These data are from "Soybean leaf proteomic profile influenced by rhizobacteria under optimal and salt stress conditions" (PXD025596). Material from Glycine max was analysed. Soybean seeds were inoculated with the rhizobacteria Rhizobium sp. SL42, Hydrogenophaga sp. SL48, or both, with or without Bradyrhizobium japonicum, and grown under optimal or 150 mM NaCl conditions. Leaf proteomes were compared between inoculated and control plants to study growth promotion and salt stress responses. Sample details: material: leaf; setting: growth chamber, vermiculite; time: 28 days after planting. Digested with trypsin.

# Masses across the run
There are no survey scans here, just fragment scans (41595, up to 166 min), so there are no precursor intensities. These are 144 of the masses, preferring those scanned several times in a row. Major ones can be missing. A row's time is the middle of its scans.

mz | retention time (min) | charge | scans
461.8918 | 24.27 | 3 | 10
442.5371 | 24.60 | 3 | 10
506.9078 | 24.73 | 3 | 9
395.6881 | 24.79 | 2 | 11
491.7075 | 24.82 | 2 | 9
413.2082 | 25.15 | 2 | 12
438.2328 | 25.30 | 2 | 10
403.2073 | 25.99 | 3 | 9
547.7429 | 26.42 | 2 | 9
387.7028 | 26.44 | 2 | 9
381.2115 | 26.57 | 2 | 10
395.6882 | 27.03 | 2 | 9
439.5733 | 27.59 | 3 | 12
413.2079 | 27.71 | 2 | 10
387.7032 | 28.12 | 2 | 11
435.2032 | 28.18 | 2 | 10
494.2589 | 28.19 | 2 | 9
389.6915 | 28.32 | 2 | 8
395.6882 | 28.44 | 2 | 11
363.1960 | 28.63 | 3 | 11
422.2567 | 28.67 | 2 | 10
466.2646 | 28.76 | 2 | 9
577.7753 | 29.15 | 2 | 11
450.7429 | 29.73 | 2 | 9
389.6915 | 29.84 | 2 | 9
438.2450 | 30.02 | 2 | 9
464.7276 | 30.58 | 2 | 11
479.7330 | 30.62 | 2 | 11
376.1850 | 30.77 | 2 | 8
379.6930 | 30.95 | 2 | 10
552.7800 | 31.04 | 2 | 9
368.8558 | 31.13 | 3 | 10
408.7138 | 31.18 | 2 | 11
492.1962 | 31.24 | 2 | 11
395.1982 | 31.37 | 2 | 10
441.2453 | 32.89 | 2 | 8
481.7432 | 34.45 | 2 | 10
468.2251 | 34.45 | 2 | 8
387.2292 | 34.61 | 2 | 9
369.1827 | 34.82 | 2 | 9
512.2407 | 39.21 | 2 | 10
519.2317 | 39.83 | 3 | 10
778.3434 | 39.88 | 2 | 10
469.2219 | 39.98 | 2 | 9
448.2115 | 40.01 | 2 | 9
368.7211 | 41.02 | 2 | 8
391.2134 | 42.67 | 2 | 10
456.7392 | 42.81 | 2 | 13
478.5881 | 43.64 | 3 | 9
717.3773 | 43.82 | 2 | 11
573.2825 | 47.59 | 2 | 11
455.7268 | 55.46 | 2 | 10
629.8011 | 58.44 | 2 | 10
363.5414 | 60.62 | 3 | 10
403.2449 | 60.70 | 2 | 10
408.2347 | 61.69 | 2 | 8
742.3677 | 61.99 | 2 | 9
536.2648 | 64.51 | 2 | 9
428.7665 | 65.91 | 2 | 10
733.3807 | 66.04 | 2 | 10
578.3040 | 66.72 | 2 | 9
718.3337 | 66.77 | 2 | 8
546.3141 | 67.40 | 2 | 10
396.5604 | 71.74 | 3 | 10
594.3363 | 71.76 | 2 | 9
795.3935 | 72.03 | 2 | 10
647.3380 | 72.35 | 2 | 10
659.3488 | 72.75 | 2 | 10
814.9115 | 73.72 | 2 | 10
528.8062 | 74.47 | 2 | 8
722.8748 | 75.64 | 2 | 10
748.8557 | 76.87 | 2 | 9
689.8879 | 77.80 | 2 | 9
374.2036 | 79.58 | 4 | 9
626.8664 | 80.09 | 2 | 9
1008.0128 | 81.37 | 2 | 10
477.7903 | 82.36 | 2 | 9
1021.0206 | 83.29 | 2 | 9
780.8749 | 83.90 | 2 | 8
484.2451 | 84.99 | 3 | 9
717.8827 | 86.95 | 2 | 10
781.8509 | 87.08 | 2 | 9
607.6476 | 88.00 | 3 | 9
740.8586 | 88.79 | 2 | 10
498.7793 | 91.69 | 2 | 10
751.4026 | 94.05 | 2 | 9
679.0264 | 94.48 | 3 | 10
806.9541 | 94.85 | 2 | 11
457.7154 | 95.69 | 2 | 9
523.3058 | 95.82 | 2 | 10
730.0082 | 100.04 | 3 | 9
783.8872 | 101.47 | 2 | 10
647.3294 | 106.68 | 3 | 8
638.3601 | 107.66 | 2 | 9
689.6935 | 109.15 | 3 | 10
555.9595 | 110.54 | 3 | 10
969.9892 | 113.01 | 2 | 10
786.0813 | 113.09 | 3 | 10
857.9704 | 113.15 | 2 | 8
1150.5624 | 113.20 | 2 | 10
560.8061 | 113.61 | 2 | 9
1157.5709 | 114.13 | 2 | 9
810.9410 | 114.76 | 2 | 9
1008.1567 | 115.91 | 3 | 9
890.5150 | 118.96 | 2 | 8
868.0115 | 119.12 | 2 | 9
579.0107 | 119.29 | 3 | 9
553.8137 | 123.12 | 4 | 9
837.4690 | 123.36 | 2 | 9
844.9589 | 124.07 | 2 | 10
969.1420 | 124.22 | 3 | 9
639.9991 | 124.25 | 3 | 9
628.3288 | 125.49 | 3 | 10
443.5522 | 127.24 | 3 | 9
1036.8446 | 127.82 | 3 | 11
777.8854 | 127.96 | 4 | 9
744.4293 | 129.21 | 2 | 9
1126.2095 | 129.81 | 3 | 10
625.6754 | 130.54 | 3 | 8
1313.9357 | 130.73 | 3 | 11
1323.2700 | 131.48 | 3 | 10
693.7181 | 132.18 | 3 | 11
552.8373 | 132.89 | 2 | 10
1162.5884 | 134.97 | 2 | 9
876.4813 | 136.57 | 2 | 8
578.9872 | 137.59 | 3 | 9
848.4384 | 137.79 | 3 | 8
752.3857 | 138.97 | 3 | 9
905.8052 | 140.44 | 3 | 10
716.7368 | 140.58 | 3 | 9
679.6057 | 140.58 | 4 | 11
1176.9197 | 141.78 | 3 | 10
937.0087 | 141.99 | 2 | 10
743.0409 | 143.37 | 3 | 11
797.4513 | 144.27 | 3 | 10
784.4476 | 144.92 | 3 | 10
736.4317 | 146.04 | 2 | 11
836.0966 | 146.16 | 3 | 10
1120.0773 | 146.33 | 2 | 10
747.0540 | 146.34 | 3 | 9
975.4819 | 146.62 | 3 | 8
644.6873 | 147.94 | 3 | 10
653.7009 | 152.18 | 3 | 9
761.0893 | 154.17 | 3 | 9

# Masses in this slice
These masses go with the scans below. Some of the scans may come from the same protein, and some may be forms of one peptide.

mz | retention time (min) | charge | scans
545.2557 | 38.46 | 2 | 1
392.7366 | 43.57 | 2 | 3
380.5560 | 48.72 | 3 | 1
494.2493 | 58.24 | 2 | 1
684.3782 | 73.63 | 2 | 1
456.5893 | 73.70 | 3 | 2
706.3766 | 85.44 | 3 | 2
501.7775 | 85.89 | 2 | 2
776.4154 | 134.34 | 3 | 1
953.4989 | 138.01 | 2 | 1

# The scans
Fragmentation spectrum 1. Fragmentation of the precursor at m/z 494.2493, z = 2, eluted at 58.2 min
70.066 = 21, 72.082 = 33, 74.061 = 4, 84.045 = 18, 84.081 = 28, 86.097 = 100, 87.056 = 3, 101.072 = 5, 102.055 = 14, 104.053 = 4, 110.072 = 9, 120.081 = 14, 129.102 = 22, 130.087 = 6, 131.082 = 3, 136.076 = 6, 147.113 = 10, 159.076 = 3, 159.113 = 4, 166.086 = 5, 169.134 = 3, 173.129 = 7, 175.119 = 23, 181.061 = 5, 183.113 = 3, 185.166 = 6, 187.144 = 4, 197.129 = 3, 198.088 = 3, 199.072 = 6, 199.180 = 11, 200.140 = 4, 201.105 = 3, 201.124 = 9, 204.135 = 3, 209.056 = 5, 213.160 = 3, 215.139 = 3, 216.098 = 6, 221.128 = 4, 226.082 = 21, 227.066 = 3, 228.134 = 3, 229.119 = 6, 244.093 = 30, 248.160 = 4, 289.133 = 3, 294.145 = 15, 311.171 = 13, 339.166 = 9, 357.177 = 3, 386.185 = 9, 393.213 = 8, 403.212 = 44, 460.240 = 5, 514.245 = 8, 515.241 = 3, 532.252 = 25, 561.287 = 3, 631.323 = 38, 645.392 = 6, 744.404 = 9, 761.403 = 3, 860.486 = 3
Ion assignments: {"70.07": "P immonium", "72.08": "V immonium", "84.05": "E-H2O immonium", "86.10": "L/I immonium", "87.06": "N immonium", "102.06": "a1", "104.05": "M immonium", "175.12": "y1", "185.17": "internal IV-CO", "200.14": "internal NI-CO", "201.12": "internal VE-CO", "213.16": "internal IV", "216.10": "a2", "226.08": "b2-H2O", "227.07": "b2-NH3", "228.13": "internal NI", "229.12": "internal VE", "244.09": "b2", "289.13": "y2-NH3", "339.17": "b3-H2O", "357.18": "b3", "386.19": "y3-NH3", "403.21": "y3", "514.25": "y4-H2O", "532.25": "y4", "631.32": "y5", "744.40": "y6"}
Leading candidate: ENIVEPMR, probability 99%
From: signal-recognition-particle GTPase (LOC100782581, I1JQ35)

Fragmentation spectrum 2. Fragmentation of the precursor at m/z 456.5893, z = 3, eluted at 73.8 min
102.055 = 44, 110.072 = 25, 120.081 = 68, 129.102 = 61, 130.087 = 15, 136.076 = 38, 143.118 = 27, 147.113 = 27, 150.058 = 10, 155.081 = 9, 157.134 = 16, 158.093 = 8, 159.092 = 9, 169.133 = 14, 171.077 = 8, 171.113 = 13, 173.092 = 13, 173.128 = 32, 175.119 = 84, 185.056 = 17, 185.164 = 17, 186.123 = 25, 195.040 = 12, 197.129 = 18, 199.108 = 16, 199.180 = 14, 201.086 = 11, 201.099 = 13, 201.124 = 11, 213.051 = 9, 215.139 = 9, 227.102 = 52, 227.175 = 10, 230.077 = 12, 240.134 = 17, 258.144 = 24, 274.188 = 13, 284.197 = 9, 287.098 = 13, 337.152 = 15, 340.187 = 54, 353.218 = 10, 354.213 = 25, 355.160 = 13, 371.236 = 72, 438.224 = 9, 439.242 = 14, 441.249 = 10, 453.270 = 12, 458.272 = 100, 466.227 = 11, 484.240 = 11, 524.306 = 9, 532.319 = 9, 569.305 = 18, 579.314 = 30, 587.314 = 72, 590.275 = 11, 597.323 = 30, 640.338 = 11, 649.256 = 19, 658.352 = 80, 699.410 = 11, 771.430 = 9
Ion assignments: {"102.06": "a1", "158.09": "y1-NH3", "169.13": "internal PV-CO", "173.09": "internal AE-CO", "175.12": "y1", "186.12": "y3 2+", "197.13": "internal PV", "199.11": "internal PE-CO", "199.18": "internal LL-CO", "201.09": "internal AE", "227.10": "internal PE", "227.18": "internal LL", "240.13": "b2-H2O", "258.14": "b2", "274.19": "y2", "340.19": "internal PEL", "354.21": "y3-NH3", "371.24": "y3", "441.25": "y4-NH3", "453.27": "internal PELL", "458.27": "y4", "466.23": "b4-H2O", "484.24": "b4", "524.31": "internal PELLA", "569.31": "y5-H2O", "579.31": "b5-H2O", "587.31": "y5", "597.32": "b5", "640.34": "y6-H2O", "658.35": "y6", "771.43": "y7"}
Leading candidate: EKPELLAESPVR, probability 99%
From: signal-recognition-particle GTPase (LOC100782581, I1JQ35)

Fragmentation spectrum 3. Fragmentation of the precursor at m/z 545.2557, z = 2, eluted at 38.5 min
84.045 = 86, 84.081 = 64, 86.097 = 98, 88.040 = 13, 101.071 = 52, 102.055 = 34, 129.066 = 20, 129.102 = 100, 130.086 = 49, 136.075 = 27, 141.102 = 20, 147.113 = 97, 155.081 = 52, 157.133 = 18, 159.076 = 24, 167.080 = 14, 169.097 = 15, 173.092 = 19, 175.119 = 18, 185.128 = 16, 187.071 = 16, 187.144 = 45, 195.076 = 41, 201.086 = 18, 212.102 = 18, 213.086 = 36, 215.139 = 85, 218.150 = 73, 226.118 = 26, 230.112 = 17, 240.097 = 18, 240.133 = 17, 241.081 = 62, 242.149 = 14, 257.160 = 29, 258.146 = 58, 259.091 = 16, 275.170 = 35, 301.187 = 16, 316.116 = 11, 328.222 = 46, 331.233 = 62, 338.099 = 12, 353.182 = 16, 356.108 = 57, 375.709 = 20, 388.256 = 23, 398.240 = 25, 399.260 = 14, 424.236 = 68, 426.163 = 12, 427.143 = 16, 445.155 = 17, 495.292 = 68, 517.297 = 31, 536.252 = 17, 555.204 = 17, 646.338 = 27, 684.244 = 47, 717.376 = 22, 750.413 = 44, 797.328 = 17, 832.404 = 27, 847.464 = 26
Ion assignments: {"84.05": "E-H2O immonium", "84.08": "K-NH3 immonium", "86.10": "L/I immonium", "88.04": "D immonium", "101.07": "a1", "102.06": "E immonium", "129.10": "y1-H2O", "130.09": "y1-NH3", "147.11": "y1", "230.11": "a2", "240.10": "b2-H2O", "241.08": "b2-NH3", "257.16": "y2-H2O", "258.15": "y2-NH3", "275.17": "y2", "316.12": "internal EDA", "356.11": "b3-NH3", "388.26": "y3", "426.16": "b4-H2O", "427.14": "b4-NH3", "445.16": "internal EDAE", "517.30": "y4", "536.25": "prec-H2O 2+", "555.20": "b5-H2O", "646.34": "y5", "684.24": "b6-H2O", "717.38": "y6", "797.33": "b7-H2O", "832.40": "y7"}
Leading candidate: QEDAEELQK, probability 99%
From: signal-recognition-particle GTPase (LOC100782581, I1JQ35)

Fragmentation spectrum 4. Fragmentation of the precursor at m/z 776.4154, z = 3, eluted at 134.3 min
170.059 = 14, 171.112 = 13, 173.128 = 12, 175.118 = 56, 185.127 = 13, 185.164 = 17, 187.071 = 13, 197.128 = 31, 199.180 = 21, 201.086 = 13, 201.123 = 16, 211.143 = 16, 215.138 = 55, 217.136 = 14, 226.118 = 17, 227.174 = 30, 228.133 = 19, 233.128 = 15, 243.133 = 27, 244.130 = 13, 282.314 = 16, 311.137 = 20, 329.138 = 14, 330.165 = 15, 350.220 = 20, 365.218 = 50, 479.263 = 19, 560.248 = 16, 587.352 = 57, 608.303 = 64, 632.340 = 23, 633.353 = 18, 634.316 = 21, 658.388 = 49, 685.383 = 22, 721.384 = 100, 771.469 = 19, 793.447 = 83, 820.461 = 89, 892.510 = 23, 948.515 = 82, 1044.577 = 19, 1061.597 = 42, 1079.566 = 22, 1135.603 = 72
Ion assignments: {"185.16": "a2", "187.07": "internal GE", "201.12": "y2-NH3", "215.14": "internal EL-CO", "228.13": "internal VQ", "243.13": "internal EL", "330.17": "internal SEL", "350.22": "b3", "365.22": "y3", "479.26": "b4", "608.30": "b5", "721.38": "b6", "793.45": "y7", "820.46": "b7", "892.51": "y8", "948.52": "b8", "1044.58": "b9-NH3", "1061.60": "b9", "1135.60": "y11"}
Leading candidate: IVHEELVQLMGGEVSELVFAK, probability 99%
From: signal-recognition-particle GTPase (LOC100782581, I1JQ35)

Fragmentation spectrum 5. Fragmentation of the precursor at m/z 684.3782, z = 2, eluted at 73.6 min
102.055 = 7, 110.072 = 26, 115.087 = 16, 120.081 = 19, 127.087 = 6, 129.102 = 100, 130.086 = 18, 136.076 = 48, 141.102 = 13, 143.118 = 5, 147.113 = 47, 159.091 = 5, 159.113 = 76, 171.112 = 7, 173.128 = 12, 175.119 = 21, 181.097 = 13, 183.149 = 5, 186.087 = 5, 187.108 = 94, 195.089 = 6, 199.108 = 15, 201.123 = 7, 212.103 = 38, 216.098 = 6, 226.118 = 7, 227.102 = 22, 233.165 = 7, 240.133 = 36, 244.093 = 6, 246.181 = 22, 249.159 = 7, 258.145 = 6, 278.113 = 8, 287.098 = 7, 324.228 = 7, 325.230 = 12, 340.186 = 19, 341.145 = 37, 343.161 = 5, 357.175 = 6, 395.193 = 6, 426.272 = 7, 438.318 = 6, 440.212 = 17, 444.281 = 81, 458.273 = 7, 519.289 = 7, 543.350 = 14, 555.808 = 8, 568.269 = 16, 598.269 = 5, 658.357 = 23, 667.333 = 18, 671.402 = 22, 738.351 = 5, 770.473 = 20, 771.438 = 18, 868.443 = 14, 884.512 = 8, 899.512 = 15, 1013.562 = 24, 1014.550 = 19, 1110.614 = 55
Same neutral mass as scan 2, at another charge and at about the same time. Recurring here: scan 2's b2, y1, y4, y6 and y7.
Ion assignments: {"102.06": "a1", "175.12": "y1", "240.13": "b2-H2O", "258.15": "b2", "458.27": "y4", "555.81": "y10 2+", "658.36": "y6", "771.44": "y7", "884.51": "y8", "1013.56": "y9", "1110.61": "y10"}
Leading candidate: EKPELLAESPVR, probability 99%
From: signal-recognition-particle GTPase (LOC100782581, I1JQ35)

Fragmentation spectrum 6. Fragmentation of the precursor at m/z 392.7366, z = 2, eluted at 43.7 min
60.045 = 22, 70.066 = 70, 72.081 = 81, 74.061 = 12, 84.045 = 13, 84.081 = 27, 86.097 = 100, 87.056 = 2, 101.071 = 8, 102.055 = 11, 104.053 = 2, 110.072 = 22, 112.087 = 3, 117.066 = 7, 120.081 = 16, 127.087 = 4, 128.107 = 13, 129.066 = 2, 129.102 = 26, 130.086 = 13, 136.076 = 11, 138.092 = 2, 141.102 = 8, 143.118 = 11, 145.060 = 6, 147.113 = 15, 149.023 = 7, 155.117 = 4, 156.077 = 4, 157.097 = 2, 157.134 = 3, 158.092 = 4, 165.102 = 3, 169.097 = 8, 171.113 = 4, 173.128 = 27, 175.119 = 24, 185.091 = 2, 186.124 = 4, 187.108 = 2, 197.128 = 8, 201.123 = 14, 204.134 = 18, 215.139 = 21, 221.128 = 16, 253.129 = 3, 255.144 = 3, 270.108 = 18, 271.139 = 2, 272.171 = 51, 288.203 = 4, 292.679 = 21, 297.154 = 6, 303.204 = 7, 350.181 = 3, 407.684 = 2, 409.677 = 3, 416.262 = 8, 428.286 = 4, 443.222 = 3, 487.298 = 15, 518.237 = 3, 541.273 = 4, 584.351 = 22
Ion assignments: {"70.07": "P immonium", "72.08": "V immonium", "74.06": "T immonium", "84.05": "Q-NH3 immonium", "86.10": "L/I immonium", "101.07": "Q immonium", "112.09": "R-NH3 immonium", "141.10": "internal PA-CO", "158.09": "y1-NH3", "169.10": "internal PA", "173.13": "a2", "175.12": "y1", "201.12": "b2", "288.20": "y2", "292.68": "y5 2+", "297.15": "internal PAQ", "416.26": "y3", "487.30": "y4", "584.35": "y5"}
Leading candidate: VTPAQIR, probability 95%
From: signal-recognition-particle GTPase (LOC100782581, I1JQ35)

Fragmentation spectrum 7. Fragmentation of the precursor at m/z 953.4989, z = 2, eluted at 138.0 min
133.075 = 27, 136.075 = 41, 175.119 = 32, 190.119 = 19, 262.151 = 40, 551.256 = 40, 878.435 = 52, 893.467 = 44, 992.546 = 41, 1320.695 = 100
Ion assignments: {"175.12": "y1", "893.47": "y7", "992.55": "y8", "1320.70": "y11"}
Leading candidate: TEQQVSQLVAQLFQMR, probability 90%
From: signal-recognition-particle GTPase (LOC100782581, I1JQ35)

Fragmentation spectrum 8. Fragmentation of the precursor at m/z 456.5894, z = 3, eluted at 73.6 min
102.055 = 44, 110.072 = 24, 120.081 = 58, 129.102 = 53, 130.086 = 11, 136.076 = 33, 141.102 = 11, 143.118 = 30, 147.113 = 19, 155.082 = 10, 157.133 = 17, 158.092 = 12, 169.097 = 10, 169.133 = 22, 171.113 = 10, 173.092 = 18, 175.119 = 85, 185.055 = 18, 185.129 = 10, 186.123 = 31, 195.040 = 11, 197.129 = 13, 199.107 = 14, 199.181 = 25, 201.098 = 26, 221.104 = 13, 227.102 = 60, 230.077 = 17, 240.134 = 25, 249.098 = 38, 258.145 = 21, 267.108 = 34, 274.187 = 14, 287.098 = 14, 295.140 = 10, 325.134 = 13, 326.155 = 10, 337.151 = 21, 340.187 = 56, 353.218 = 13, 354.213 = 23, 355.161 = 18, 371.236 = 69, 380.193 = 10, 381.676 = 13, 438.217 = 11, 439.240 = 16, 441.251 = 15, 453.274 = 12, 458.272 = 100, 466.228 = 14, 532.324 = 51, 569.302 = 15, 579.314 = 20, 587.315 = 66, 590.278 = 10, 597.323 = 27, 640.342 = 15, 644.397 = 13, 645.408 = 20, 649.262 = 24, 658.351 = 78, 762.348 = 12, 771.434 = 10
The same precursor as scan 2 and at about the same time. The peaks in common include that scan's y1, y2, y3, y3 2+, y4, y5, y6 and y7.
Ion assignments: {"102.06": "a1", "157.13": "internal LA-CO", "158.09": "y1-NH3", "169.10": "b3-H2O 2+", "169.13": "internal PV-CO", "175.12": "y1", "185.13": "internal LA", "186.12": "y3 2+", "197.13": "internal PV", "199.11": "internal PE-CO", "227.10": "internal PE", "240.13": "b2-H2O", "258.15": "b2", "274.19": "y2", "340.19": "internal PEL", "354.21": "y3-NH3", "371.24": "y3", "458.27": "y4", "466.23": "b4-H2O", "569.30": "y5-H2O", "579.31": "b5-H2O", "587.32": "y5", "597.32": "b5", "640.34": "y6-H2O", "658.35": "y6", "771.43": "y7"}
Leading candidate: EKPELLAESPVR, probability 99%
From: signal-recognition-particle GTPase (LOC100782581, I1JQ35)

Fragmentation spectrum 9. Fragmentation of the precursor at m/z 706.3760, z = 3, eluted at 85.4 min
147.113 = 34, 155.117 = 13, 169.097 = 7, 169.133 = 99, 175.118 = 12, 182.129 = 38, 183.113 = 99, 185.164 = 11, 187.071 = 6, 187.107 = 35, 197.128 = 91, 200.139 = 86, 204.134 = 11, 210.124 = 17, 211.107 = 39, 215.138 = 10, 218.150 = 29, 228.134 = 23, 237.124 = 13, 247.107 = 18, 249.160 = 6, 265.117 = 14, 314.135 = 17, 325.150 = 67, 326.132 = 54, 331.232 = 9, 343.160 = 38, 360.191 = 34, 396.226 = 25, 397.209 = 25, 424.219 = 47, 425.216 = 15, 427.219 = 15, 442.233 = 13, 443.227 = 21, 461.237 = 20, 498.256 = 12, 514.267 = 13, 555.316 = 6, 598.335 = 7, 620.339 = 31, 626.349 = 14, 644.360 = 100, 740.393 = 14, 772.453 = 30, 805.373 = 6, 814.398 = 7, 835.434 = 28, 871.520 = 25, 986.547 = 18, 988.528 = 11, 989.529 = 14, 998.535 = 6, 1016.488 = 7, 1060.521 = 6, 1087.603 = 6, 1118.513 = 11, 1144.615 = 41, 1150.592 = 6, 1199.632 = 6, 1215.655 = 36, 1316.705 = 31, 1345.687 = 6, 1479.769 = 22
Ion assignments: {"147.11": "y1", "169.13": "internal VP-CO", "197.13": "internal VP", "200.14": "a2", "210.12": "b2-H2O", "211.11": "b2-NH3", "218.15": "y2", "228.13": "b2", "237.12": "internal YT-CO", "247.11": "internal YT-H2O", "265.12": "internal YT", "314.14": "internal PSE", "325.15": "b3-H2O", "326.13": "b3-NH3", "331.23": "y3", "343.16": "b3", "360.19": "internal PVY", "424.22": "b4-H2O", "427.22": "internal PSEI", "442.23": "b4", "461.24": "internal PVYT", "498.26": "internal PSEIA", "620.34": "b6-H2O", "626.35": "y6-H2O", "644.36": "y6", "740.39": "y14 2+", "772.45": "y7", "871.52": "y8", "986.55": "y9", "1087.60": "y10", "1144.62": "y11", "1215.66": "y12", "1316.71": "y13", "1479.77": "y14"}
Leading candidate: QVDVPVYTAGTDVKPSEIAK, probability 99%
From: signal-recognition-particle GTPase (LOC100782581, I1JQ35)

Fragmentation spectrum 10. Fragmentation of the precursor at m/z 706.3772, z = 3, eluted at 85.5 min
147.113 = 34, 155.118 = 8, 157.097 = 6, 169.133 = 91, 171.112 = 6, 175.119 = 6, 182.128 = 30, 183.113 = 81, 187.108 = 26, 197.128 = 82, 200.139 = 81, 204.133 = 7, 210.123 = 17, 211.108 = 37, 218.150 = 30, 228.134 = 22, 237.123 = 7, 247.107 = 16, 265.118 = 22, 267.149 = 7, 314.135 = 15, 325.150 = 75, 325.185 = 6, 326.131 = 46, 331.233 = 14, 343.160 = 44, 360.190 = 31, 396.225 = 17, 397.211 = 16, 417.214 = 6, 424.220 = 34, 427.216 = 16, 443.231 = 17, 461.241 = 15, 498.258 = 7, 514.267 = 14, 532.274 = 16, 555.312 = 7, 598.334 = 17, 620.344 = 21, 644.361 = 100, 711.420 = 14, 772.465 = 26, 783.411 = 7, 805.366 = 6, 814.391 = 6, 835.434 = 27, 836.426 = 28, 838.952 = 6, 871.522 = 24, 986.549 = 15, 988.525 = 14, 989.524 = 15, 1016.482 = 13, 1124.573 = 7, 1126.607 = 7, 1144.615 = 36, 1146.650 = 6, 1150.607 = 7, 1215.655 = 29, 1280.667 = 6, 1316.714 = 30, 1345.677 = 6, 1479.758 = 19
The same precursor as scan 9 and at about the same time. Shared peaks include that scan's y6, y7, y8, y9, y11, y12, y13 and y14.
Ion assignments: {"147.11": "y1", "169.13": "internal VP-CO", "197.13": "internal VP", "200.14": "a2", "210.12": "b2-H2O", "211.11": "b2-NH3", "218.15": "y2", "228.13": "b2", "237.12": "internal YT-CO", "247.11": "internal YT-H2O", "265.12": "internal YT", "314.14": "internal PSE", "325.15": "b3-H2O", "326.13": "b3-NH3", "331.23": "y3", "343.16": "b3", "360.19": "internal PVY", "424.22": "b4-H2O", "427.22": "internal PSEI", "461.24": "internal PVYT", "498.26": "internal PSEIA", "532.27": "internal PVYTA", "620.34": "b6-H2O", "644.36": "y6", "772.47": "y7", "783.41": "b7-H2O", "871.52": "y8", "986.55": "y9", "1126.61": "y11-H2O", "1144.62": "y11", "1215.66": "y12", "1316.71": "y13", "1345.68": "b13", "1479.76": "y14"}
Leading candidate: QVDVPVYTAGTDVKPSEIAK, probability 99%
From: signal-recognition-particle GTPase (LOC100782581, I1JQ35)

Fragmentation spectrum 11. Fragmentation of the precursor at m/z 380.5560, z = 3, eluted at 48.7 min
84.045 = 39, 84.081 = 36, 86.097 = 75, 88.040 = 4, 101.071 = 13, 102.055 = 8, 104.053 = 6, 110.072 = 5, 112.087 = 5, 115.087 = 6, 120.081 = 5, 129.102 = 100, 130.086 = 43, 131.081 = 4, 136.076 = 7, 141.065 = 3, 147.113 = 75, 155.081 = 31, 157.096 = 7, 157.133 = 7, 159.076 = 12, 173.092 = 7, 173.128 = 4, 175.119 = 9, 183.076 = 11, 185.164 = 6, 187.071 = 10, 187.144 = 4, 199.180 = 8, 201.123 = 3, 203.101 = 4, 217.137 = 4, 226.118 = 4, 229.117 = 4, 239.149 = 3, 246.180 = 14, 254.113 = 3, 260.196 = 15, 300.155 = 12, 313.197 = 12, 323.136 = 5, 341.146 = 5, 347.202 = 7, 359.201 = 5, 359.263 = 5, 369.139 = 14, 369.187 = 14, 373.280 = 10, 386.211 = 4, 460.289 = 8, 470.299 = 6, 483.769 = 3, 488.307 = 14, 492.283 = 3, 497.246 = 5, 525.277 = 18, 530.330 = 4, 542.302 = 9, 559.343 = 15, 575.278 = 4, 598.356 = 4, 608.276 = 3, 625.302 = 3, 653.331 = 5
Ion assignments: {"84.05": "Q-NH3 immonium", "84.08": "K-NH3 immonium", "86.10": "L/I immonium", "88.04": "D immonium", "101.07": "Q immonium", "112.09": "R-NH3 immonium", "129.10": "a2", "130.09": "y1-NH3", "147.11": "y1", "157.10": "b2", "246.18": "y2", "313.20": "b3", "341.15": "internal PDQ", "359.26": "y3", "369.19": "internal RPD", "470.30": "y4-NH3", "483.77": "y8-NH3 2+", "492.28": "y8 2+", "497.25": "internal RPDQ", "525.28": "b5", "598.36": "y5-NH3", "653.33": "b6"}
Leading candidate: GVRPDQQLVK, probability 99%
From: signal-recognition-particle GTPase (LOC100782581, I1JQ35)

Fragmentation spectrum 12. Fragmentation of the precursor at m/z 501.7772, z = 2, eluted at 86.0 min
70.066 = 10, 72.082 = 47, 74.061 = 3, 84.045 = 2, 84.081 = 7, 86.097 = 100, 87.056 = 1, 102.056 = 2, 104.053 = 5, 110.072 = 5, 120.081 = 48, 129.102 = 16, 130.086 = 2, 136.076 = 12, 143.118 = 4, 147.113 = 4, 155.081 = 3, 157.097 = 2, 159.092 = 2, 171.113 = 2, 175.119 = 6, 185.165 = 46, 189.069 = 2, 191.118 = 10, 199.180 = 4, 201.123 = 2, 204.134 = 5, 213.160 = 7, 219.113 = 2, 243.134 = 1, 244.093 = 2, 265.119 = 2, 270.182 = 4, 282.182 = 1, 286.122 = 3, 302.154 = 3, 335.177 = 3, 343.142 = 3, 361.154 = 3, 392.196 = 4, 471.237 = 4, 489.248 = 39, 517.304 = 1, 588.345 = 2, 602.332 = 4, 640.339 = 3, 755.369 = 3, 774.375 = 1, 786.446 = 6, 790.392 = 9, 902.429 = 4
Ion assignments: {"70.07": "P immonium", "72.08": "V immonium", "84.08": "K-NH3 immonium", "86.10": "L/I immonium", "104.05": "M immonium", "129.10": "y1-H2O", "130.09": "y1-NH3", "143.12": "internal IG-CO", "147.11": "y1", "155.08": "internal PG", "171.11": "internal IG", "185.17": "a2", "189.07": "internal GM", "204.13": "y2", "213.16": "b2", "270.18": "b3", "286.12": "internal PGM", "302.15": "internal IGM", "335.18": "y3", "343.14": "internal PGMG", "392.20": "y4", "489.25": "y5", "602.33": "y6", "790.39": "y8"}
Leading candidate: VIGMIPGMGK, probability 99%
From: signal-recognition-particle GTPase (LOC100782581, I1JQ35)

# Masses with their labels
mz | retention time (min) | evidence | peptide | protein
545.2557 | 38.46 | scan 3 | QEDAEELQK | signal-recognition-particle GTPase (I1JQ35)
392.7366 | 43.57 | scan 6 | VTPAQIR | signal-recognition-particle GTPase (I1JQ35)
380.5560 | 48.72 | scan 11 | GVRPDQQLVK | signal-recognition-particle GTPase (I1JQ35)
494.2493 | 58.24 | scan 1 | ENIVEPMR | signal-recognition-particle GTPase (I1JQ35)
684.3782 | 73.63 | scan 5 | EKPELLAESPVR | signal-recognition-particle GTPase (I1JQ35)
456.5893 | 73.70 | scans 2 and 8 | EKPELLAESPVR | signal-recognition-particle GTPase (I1JQ35)
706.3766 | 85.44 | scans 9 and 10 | QVDVPVYTAGTDVKPSEIAK | signal-recognition-particle GTPase (I1JQ35)
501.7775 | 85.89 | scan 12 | VIGMIPGMGK | signal-recognition-particle GTPase (I1JQ35)
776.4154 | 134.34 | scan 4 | IVHEELVQLMGGEVSELVFAK | signal-recognition-particle GTPase (I1JQ35)
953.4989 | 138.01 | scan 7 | TEQQVSQLVAQLFQMR | signal-recognition-particle GTPase (I1JQ35)

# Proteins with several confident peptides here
- Scans 1, 2, 3, 4, 5, 6, 7, 8, 9, 10, 11 and 12: 9 peptides of signal-recognition-particle GTPase (LOC100782581, I1JQ35). These scans cover residues 102-109, 144-174, 230-249, 389-397, 425-441, 463-474 and 485-500 of its 565 residues.